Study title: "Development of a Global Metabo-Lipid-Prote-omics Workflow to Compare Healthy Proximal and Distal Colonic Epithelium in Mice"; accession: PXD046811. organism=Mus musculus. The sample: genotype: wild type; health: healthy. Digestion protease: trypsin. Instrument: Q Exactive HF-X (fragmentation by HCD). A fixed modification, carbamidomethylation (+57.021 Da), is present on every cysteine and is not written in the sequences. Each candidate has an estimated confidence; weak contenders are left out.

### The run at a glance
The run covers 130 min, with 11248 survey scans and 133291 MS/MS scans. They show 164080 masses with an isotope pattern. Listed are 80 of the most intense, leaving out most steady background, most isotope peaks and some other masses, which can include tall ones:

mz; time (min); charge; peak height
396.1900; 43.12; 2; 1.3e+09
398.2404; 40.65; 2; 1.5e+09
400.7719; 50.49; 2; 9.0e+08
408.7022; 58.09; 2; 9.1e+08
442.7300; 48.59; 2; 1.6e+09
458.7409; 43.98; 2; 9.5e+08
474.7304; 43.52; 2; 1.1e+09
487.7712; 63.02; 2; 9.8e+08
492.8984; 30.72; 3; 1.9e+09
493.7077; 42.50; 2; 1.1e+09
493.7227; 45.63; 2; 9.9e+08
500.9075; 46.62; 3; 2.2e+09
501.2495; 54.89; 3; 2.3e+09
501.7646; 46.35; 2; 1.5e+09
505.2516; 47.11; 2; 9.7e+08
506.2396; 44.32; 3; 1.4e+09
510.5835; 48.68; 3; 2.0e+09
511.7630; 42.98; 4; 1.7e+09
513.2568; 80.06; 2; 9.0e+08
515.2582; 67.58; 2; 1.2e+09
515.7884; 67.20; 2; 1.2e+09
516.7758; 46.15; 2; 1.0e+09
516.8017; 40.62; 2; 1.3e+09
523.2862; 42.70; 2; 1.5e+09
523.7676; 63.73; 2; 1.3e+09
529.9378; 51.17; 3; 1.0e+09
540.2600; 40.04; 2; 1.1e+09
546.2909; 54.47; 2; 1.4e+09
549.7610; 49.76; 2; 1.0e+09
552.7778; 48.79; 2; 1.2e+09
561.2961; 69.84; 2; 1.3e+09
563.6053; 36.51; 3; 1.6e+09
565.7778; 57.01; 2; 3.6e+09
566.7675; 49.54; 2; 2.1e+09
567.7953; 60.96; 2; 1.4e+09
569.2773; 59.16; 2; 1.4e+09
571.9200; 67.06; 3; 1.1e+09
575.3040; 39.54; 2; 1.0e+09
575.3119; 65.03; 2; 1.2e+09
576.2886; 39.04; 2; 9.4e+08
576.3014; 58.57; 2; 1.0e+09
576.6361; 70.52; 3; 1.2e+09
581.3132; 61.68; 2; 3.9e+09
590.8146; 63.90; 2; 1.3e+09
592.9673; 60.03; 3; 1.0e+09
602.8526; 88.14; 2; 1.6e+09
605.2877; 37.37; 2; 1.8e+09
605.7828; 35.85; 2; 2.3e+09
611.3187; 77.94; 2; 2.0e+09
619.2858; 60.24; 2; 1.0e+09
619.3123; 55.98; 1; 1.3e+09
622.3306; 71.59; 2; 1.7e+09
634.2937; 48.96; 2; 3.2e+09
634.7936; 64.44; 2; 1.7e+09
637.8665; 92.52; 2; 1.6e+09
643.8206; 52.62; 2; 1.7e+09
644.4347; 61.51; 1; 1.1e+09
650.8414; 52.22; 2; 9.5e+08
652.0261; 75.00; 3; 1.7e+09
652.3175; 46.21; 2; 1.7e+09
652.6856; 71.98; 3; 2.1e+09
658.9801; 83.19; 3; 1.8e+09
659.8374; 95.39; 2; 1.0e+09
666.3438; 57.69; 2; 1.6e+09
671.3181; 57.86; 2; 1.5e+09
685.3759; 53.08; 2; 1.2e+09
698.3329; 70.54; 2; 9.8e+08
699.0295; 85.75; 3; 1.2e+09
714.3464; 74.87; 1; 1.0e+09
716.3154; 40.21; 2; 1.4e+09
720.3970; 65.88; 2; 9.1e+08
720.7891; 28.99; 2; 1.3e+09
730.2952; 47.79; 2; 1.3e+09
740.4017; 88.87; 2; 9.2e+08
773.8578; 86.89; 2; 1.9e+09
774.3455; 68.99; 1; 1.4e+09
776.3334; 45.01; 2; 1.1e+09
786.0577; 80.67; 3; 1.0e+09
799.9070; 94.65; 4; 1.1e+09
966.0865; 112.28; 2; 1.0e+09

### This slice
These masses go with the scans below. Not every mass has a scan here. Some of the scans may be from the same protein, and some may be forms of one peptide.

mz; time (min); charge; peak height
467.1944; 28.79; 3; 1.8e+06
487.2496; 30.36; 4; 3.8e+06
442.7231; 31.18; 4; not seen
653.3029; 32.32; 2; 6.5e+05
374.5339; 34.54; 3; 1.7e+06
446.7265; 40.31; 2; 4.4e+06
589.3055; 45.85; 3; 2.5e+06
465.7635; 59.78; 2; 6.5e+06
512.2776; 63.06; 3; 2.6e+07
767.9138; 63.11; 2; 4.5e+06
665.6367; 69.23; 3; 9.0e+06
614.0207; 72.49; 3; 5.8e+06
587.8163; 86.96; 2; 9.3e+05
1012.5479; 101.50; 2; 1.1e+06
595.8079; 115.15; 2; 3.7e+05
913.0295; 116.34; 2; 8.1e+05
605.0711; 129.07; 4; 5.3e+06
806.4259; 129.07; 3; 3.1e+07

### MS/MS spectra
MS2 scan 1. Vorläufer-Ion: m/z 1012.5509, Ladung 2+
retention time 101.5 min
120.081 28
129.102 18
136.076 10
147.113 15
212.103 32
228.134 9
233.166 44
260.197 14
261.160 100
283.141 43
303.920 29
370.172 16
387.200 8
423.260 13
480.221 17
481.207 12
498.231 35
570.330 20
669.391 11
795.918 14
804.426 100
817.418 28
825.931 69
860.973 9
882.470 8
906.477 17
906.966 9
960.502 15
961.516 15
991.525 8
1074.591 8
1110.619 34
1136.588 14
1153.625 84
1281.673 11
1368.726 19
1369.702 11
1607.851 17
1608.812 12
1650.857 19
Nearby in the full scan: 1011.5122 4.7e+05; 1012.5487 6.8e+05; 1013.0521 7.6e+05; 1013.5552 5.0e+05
Best match: FLIPNASQPESK(carb)VFYLK
Reliability: fair
Could also be: none
Source protein: 14-3-3 protein zeta/delta (Ywhaz, P63101), if the peptide is right
Explained peaks: 120.081 is immonium F, 129.102 is y1-H2O, 136.076 is immonium Y, 147.113 is y1, 212.103 is internal PN, 233.166 is a2, 260.197 is y2, 261.160 is b2, 283.141 is internal PNA, 370.172 is internal PNAS, 423.260 is y3, 498.231 is internal PNASQ, 570.330 is y4, 669.391 is y5, 817.418 is y14-NH3²⁺, 825.931 is y14²⁺, 882.470 is y15²⁺, 1136.588 is y9-NH3, 1153.625 is y9, 1281.673 is y10, 1368.726 is y11, 1650.857 is y14

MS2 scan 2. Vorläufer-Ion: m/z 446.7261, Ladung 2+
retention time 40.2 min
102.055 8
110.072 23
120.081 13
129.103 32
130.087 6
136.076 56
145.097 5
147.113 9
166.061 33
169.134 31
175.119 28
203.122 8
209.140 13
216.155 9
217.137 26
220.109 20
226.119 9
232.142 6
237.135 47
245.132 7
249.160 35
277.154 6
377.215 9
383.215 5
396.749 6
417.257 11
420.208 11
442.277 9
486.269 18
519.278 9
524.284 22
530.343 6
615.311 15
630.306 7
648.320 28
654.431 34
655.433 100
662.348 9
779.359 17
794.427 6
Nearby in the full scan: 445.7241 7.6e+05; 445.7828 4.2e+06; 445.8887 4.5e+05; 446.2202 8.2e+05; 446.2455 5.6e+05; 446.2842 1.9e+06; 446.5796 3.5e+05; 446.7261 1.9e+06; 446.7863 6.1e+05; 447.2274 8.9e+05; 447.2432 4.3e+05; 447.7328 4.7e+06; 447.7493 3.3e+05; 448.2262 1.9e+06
Best match: LMEVSADK
Reliability: firm
Could also be: none
Source protein: Lupus La protein homolog (Ssb, P32067)
Explained peaks: 102.055 is immonium E, 129.103 is y1-H2O, 130.087 is y1-NH3, 147.113 is y1, 217.137 is a2, 245.132 is b2, 420.208 is y4, 519.278 is y5, 630.306 is y6-H2O, 648.320 is y6, 779.359 is y7

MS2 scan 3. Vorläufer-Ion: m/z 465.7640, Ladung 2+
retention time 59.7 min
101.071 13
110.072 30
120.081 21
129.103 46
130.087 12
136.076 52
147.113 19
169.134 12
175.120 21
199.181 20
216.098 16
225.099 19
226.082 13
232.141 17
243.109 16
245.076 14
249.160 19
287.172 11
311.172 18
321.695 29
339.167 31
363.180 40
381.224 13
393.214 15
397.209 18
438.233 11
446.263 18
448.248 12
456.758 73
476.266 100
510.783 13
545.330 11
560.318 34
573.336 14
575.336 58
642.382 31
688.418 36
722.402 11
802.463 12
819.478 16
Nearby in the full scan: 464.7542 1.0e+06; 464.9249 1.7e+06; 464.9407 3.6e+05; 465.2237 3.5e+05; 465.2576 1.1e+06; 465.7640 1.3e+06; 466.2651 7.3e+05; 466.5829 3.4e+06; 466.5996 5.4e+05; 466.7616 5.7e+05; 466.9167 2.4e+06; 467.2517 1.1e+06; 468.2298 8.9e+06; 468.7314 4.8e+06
Best match: QNLVIMGR
Reliability: firm
Could also be: none
Source protein: Dihydrofolate reductase (Dhfr, P00375)
Explained peaks: 101.071 is a1, 175.120 is y1, 225.099 is b2-H2O, 226.082 is b2-NH3, 232.141 is y2, 243.109 is b2, 339.167 is b3-NH3, 363.180 is y3, 438.233 is b4-NH3, 456.758 is p-H2O²⁺, 476.266 is y4, 575.336 is y5, 688.418 is y6, 802.463 is y7

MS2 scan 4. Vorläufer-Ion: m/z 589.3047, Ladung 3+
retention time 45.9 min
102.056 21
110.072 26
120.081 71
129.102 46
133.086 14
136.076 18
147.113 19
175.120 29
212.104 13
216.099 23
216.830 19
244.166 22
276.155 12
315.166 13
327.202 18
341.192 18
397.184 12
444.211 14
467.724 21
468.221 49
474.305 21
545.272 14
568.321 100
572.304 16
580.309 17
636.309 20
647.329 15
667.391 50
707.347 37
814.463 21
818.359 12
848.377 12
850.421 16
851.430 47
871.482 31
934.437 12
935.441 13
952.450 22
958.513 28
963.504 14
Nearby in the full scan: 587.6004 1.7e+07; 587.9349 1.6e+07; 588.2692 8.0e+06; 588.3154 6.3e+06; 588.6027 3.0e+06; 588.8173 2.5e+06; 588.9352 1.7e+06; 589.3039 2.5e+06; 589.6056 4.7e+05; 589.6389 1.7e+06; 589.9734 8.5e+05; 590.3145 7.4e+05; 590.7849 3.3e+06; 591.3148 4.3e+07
Best match: TSHAAPAATSGFVGAVGHK
Reliability: firm
Could also be: none
Source protein: Peroxisomal multifunctional enzyme type 2 (Hsd17b4, P51660)
Explained peaks: 110.072 is immonium H, 120.081 is immonium F, 129.102 is y1-H2O, 147.113 is y1, 276.155 is y6-NH3²⁺, 327.202 is internal VGAV, 341.192 is y3, 397.184 is b4, 467.724 is b11-H2O²⁺, 468.221 is b5, 568.321 is y6, 636.309 is b7, 667.391 is y7, 707.347 is b8, 814.463 is y8, 871.482 is y9, 934.437 is b11-H2O, 935.441 is b11-H2O isotope, 952.450 is b11, 958.513 is y10

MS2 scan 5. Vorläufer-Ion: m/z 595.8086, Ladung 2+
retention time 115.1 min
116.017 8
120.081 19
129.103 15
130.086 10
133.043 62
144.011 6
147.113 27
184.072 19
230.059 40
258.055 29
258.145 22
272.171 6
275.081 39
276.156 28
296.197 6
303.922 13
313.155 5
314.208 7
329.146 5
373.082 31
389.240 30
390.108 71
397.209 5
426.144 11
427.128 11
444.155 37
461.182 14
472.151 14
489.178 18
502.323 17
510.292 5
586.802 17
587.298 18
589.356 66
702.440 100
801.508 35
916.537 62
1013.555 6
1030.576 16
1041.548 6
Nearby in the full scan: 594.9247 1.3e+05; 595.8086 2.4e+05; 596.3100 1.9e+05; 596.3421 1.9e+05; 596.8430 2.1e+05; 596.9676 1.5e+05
Best match: CNDVLSLLEK
Reliability: firm
Could also be: none
Source protein: 14-3-3 protein zeta/delta (Ywhaz, P63101)
Explained peaks: 129.103 is y1-H2O, 130.086 is y1-NH3, 133.043 is a1, 147.113 is y1, 258.055 is b2-NH3, 258.145 is y2-H2O, 275.081 is b2, 276.156 is y2, 296.197 is internal LSL-H2O, 314.208 is internal LSL, 329.146 is internal NDV, 373.082 is b3-NH3, 389.240 is y3, 390.108 is b3, 461.182 is a4, 472.151 is b4-NH3, 489.178 is b4, 502.323 is y4, 586.802 is p-H2O²⁺, 587.298 is p-NH3²⁺, 589.356 is y5, 702.440 is y6, 801.508 is y7, 916.537 is y8, 1013.555 is y9-NH3, 1030.576 is y9

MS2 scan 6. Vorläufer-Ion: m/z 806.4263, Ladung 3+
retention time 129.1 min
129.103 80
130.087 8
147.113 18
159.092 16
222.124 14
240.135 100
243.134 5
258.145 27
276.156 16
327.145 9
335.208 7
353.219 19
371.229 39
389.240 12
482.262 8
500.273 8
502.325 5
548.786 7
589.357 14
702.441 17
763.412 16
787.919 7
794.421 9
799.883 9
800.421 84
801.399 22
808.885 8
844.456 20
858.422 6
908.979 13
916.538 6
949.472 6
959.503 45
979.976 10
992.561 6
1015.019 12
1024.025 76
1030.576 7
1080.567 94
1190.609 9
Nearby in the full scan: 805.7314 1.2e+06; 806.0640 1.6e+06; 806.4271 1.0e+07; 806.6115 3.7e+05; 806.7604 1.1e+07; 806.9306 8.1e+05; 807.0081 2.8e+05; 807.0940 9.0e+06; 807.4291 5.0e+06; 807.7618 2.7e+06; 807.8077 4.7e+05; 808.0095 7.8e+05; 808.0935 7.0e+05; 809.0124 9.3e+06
Relative to scan 5, this peptide measures about 1226.65 Da heavier. Shared peaks include scan 5's y1, y2, y3, y4, y5, y6, y8 and y9.
Best match: EKIETELRDICNDVLSLLEK
Reliability: firm
Could also be: none
Source protein: 14-3-3 protein zeta/delta (Ywhaz, P63101)
Explained peaks: 129.103 is y1-H2O, 130.087 is y1-NH3, 147.113 is y1, 240.135 is b2-H2O, 243.134 is internal IE, 258.145 is b2, 276.156 is y2, 353.219 is b3-H2O, 371.229 is b3, 389.240 is y3, 482.262 is b4-H2O, 500.273 is b4, 502.325 is y4, 548.786 is b9-H2O²⁺, 589.357 is y5, 702.441 is y6, 763.412 is y19³⁺, 787.919 is y13²⁺, 799.883 is b13-H2O²⁺, 800.421 is p-H2O³⁺, 808.885 is b13²⁺, 844.456 is y14²⁺, 858.422 is b14²⁺, 908.979 is y15²⁺, 916.538 is y8, 949.472 is b16-H2O²⁺, 959.503 is y16²⁺, 1015.019 is b17²⁺, 1024.025 is y17²⁺, 1030.576 is y9, 1080.567 is y18²⁺, 1190.609 is y10

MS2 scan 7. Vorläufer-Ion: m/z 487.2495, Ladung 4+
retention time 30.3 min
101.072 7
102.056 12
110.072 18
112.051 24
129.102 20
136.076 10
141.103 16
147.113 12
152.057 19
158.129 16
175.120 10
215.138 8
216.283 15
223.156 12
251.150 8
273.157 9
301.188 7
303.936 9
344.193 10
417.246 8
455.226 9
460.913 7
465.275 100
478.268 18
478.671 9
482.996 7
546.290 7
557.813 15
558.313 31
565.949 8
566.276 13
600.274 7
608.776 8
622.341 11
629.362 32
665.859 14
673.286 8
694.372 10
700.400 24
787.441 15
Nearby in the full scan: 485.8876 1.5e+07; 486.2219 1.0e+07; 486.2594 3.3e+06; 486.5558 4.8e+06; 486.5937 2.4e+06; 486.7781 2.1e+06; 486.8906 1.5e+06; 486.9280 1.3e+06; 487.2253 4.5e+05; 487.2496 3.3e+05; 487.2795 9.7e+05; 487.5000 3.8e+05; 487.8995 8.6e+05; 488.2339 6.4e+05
Best match: no reliable match

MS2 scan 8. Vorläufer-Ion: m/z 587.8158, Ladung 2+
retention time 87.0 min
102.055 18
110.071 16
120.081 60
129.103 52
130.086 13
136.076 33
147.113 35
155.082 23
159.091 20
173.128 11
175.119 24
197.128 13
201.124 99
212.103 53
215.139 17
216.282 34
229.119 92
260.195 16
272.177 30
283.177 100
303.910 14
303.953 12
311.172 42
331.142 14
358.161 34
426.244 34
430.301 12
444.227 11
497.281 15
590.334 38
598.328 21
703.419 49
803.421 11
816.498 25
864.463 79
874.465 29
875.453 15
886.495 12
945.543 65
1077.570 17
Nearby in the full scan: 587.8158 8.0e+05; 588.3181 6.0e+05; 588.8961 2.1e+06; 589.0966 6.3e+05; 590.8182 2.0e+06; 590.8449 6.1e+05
Best match: PGGVPWSAYLK
Reliability: firm
Could also be: none
Source protein: Ubiquinol-cytochrome c reductase complex assembly factor 6 (Uqcc6, Q8BTC1)
Explained peaks: 129.103 is y1-H2O, 130.086 is y1-NH3, 136.076 is immonium Y, 147.113 is y1, 155.082 is b2, 159.091 is immonium W, 212.103 is b3, 260.195 is y2, 283.177 is a4, 311.172 is b4, 864.463 is y7, 1077.570 is y10
Probably mixed in: VEEIICGLIK/2 at m/z 587.33, with 229.119 is b2, 358.161 is b3, 430.301 is y4, 590.334 is y5, 703.419 is y6, 816.498 is y7, 945.543 is y8

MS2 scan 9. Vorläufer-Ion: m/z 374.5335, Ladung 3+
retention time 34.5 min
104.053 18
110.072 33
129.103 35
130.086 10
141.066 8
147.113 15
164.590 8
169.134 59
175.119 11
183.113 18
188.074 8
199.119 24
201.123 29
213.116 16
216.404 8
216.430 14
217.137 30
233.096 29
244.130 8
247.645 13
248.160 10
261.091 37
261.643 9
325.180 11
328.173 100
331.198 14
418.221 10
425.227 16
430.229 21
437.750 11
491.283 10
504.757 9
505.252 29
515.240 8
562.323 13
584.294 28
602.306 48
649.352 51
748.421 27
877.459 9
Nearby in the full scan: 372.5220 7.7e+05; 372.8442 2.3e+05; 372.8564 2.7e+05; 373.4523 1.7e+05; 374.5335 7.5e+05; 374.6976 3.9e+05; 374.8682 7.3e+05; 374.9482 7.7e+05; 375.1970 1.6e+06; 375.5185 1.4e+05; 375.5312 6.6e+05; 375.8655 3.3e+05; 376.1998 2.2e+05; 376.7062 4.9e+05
Against scan 2, this peptide measures about 229.14 Da heavier. Recurring here: that scan's y1. Shifted by that mass: that scan's y4 to 649.352 (y6 here), y5 to 748.421 (y7 here), y6 to 877.459 (y8 here).
Best match: LMEVSADKTK
Reliability: firm
Could also be: none
Source protein: Lupus La protein homolog (Ssb, P32067)
Explained peaks: 104.053 is immonium M, 129.103 is y1-H2O, 130.086 is y1-NH3, 147.113 is y1, 217.137 is a2, 248.160 is y2, 325.180 is y6²⁺, 430.229 is y8-H2O²⁺, 491.283 is y4, 504.757 is y9²⁺, 562.323 is y5, 649.352 is y6, 748.421 is y7, 877.459 is y8
Probably mixed in: NRGPPPSWGR/3 at m/z 375.20, with 175.119 is y1, 328.173 is b3, 418.221 is y3, 425.227 is b4, 505.252 is y4, 602.306 is y5

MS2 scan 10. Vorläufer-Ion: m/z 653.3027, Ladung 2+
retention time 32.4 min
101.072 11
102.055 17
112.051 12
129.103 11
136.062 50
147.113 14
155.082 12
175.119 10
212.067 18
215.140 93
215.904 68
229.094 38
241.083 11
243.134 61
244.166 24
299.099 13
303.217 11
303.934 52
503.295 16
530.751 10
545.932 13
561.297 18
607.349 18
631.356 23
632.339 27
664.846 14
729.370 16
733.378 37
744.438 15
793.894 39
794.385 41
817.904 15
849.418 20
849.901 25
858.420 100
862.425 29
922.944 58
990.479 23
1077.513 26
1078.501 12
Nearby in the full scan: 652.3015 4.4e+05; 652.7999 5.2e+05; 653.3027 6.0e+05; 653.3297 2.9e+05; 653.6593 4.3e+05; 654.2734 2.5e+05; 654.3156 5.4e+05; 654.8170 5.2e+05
Best match: NNSQETASDIAR
Reliability: good
Could also be: none
Source protein: Ankyrin repeat domain-containing protein 49 (Ankrd49, Q8VE42)
Explained peaks: 101.072 is immonium Q, 102.055 is immonium E, 175.119 is y1, 212.067 is b2-NH3, 229.094 is b2, 299.099 is b3-NH3, 530.751 is y10-NH3²⁺, 561.297 is y5, 632.339 is y6, 733.378 is y7, 862.425 is y8, 990.479 is y9, 1077.513 is y10

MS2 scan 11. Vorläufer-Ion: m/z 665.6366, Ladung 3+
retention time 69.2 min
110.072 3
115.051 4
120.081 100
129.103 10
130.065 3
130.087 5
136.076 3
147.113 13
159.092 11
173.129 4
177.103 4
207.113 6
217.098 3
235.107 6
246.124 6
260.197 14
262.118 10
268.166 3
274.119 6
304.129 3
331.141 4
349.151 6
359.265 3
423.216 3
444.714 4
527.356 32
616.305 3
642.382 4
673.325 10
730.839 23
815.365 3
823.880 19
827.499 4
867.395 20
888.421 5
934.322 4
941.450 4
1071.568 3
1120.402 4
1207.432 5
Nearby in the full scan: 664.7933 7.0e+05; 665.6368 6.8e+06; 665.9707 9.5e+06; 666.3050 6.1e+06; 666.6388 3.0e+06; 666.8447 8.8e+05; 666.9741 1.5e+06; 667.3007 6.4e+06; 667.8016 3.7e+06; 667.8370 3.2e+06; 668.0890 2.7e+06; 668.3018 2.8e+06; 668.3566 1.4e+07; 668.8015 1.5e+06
Best match: GGFSWDNCDEGKDPAVIK
Reliability: firm
Could also be: none
Source protein: Ganglioside GM2 activator (Gm2a, Q60648)
Explained peaks: 115.051 is b2, 120.081 is immonium F, 129.103 is y1-H2O, 130.087 is y1-NH3, 147.113 is y1, 159.092 is immonium W, 207.113 is internal FS-CO, 217.098 is internal FS-H2O, 235.107 is internal FS, 246.124 is internal SW-CO, 260.197 is y2, 262.118 is b3, 268.166 is internal PAV, 274.119 is internal SW, 331.141 is b4-H2O, 349.151 is b4, 359.265 is y3, 527.356 is y5, 616.305 is y11²⁺, 642.382 is y6, 673.325 is y12²⁺, 730.839 is y13²⁺, 815.365 is y14-NH3²⁺, 823.880 is y14²⁺, 827.499 is y8, 867.395 is y15²⁺, 1071.568 is y10

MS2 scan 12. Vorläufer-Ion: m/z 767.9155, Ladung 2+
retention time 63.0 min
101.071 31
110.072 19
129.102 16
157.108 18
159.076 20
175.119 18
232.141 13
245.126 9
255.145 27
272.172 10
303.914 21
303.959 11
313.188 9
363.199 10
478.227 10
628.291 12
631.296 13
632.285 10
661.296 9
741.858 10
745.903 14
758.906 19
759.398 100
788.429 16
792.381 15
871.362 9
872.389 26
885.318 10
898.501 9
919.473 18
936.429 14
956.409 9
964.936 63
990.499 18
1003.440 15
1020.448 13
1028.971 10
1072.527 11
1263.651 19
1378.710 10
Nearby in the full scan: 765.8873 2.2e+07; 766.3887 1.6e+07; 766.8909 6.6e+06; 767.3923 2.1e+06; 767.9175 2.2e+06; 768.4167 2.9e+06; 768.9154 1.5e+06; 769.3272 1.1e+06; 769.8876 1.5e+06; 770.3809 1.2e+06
Best match: RCLYASVLTAQPR
Reliability: good
Could also be: none
Source protein: Elongation factor 2 (Eef2, P58252)
Explained peaks: 101.071 is immonium Q, 157.108 is y1-H2O, 175.119 is y1, 255.145 is y2-NH3, 272.172 is y2, 758.906 is p-H2O²⁺, 759.398 is p-NH3²⁺, 1263.651 is b11, 1378.710 is y12

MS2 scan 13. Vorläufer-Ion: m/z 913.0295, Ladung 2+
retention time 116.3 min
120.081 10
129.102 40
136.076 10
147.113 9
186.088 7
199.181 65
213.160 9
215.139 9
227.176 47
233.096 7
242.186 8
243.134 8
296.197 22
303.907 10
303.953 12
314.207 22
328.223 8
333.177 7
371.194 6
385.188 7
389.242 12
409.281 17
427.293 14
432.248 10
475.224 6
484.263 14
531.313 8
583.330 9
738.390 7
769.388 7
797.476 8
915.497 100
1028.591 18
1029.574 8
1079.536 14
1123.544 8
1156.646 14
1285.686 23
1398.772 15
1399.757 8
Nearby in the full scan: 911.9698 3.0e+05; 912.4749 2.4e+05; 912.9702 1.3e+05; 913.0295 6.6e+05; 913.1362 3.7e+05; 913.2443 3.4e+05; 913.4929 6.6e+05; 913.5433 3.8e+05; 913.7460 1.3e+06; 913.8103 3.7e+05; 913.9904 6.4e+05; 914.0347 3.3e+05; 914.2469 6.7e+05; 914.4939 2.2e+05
Best match: VLTILEQIPGMVVVADK
Reliability: firm
Could also be: none
Source protein: Putative phospholipase B-like 2 (Plbd2, Q3TCN2)
Explained peaks: 129.102 is y1-H2O, 147.113 is y1, 199.181 is internal IL-CO, 213.160 is b2, 215.139 is internal LT, 227.176 is internal IL, 243.134 is internal LE, 296.197 is b3-H2O, 314.207 is b3, 328.223 is internal LTI, 333.177 is y3, 371.194 is internal LEQ, 409.281 is b4-H2O, 427.293 is b4, 432.248 is y4, 484.263 is internal PGMVV, 531.313 is y5, 583.330 is internal PGMVVV, 797.476 is b7, 915.497 is y9, 1028.591 is y10, 1156.646 is y11, 1285.686 is y12, 1398.772 is y13

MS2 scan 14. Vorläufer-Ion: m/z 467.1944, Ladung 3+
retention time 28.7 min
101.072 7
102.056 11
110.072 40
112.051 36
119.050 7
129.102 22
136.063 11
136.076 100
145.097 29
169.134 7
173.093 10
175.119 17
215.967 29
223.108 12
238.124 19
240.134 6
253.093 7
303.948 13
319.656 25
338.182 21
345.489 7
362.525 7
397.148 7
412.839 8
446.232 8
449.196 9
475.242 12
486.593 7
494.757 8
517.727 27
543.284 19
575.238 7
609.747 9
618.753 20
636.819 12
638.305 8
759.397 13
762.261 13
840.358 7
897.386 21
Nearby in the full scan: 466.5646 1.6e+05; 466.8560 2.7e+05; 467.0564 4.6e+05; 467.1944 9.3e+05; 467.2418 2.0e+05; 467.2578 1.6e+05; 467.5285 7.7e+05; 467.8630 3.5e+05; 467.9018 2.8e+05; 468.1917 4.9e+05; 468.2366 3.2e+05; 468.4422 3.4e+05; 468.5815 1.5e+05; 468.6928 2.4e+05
Best match: YSDHGSDYHYR
Reliability: firm
Could also be: none
Source protein: RNA-binding protein 7 (Rbm7, Q9CQT2)
Explained peaks: 110.072 is immonium H, 136.076 is immonium Y, 175.119 is y1, 223.108 is a2, 238.124 is y3²⁺, 253.093 is internal DH, 319.656 is y4²⁺, 338.182 is y2, 345.489 is y8³⁺, 397.148 is internal SDHG, 412.839 is y10³⁺, 449.196 is y7²⁺, 475.242 is y3, 517.727 is y8²⁺, 575.238 is y9²⁺, 609.747 is y10-H2O²⁺, 618.753 is y10²⁺, 638.305 is y4, 840.358 is y6, 897.386 is y7

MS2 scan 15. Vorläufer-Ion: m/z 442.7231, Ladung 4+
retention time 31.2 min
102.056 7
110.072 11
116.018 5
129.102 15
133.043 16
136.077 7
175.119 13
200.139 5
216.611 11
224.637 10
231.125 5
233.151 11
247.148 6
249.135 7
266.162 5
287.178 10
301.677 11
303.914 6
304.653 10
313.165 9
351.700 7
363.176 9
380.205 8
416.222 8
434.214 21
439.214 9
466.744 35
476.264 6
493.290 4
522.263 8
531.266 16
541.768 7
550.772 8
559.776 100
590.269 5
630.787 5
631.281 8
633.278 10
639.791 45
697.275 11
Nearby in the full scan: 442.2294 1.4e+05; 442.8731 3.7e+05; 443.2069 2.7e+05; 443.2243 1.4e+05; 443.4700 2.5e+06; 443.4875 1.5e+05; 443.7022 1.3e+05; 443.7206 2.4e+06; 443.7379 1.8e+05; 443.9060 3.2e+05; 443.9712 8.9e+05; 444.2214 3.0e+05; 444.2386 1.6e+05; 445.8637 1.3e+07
Best match: none found

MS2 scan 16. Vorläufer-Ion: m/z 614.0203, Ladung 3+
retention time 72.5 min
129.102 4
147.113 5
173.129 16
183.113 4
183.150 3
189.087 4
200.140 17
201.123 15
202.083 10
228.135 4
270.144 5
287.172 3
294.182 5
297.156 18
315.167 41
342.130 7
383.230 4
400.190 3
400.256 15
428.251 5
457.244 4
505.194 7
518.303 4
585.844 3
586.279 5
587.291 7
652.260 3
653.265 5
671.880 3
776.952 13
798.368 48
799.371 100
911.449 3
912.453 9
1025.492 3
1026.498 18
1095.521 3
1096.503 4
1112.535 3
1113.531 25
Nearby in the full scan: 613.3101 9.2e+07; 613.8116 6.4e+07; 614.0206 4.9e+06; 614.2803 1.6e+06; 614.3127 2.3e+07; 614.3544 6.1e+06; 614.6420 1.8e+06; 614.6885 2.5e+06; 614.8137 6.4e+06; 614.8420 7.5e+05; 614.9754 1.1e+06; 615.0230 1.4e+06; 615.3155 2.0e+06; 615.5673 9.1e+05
Best match: TSVPLTAPQKVELTVEK
Reliability: good
Could also be: none
Source protein: Ganglioside GM2 activator (Gm2a, Q60648)
Explained peaks: 129.102 is y1-H2O, 147.113 is y1, 189.087 is b2, 270.144 is b3-H2O, 518.303 is y14³⁺, 585.844 is y10²⁺, 671.880 is y12²⁺, 776.952 is y14²⁺
Probably mixed in: ISNIPDEYFK/2 at m/z 613.31, with 201.123 is b2, 294.182 is y2, 315.167 is b3, 428.251 is b4, 457.244 is y3, 798.368 is y6, 911.449 is y7, 1025.492 is y8, 1112.535 is y9

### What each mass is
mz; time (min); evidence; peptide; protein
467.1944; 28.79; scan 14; YSDHGSDYHYR; Rbm7
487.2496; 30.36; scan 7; unknown; -
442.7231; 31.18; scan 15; unknown; -
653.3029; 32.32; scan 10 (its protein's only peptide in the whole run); NNSQETASDIAR; Ankrd49 (rests on one peptide)
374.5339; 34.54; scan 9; LMEVSADKTK; Ssb
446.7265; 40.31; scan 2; LMEVSADK; Ssb
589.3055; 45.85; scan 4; TSHAAPAATSGFVGAVGHK; Hsd17b4
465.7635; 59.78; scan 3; QNLVIMGR; Dhfr
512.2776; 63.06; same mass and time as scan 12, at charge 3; RCLYASVLTAQPR; Eef2
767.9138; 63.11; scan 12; RCLYASVLTAQPR; Eef2
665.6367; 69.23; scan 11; GGFSWDNCDEGKDPAVIK; Gm2a
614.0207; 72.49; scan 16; TSVPLTAPQKVELTVEK; Gm2a
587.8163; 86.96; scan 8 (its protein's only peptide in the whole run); PGGVPWSAYLK; Uqcc6 (rests on one peptide)
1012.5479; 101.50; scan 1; FLIPNASQPESK(carb)VFYLK (uncertain); Ywhaz, if the peptide is right
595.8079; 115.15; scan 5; CNDVLSLLEK; Ywhaz
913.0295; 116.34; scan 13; VLTILEQIPGMVVVADK; Plbd2
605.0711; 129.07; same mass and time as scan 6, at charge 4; EKIETELRDICNDVLSLLEK; Ywhaz
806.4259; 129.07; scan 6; EKIETELRDICNDVLSLLEK; Ywhaz

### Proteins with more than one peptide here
- Scans 2 and 9: 2 peptides of Lupus La protein homolog (Ssb, P32067). These scans cover residues 79-88 of its 415 residues.
- Scans 5 and 6: 2 peptides of 14-3-3 protein zeta/delta (Ywhaz, P63101). These scans cover residues 84-103 of its 245 residues. Scan 1 may belong here too.
- Scans 11 and 16: 2 peptides of Ganglioside GM2 activator (Gm2a, Q60648). These scans cover residues 32-49 and 72-88 of its 193 residues.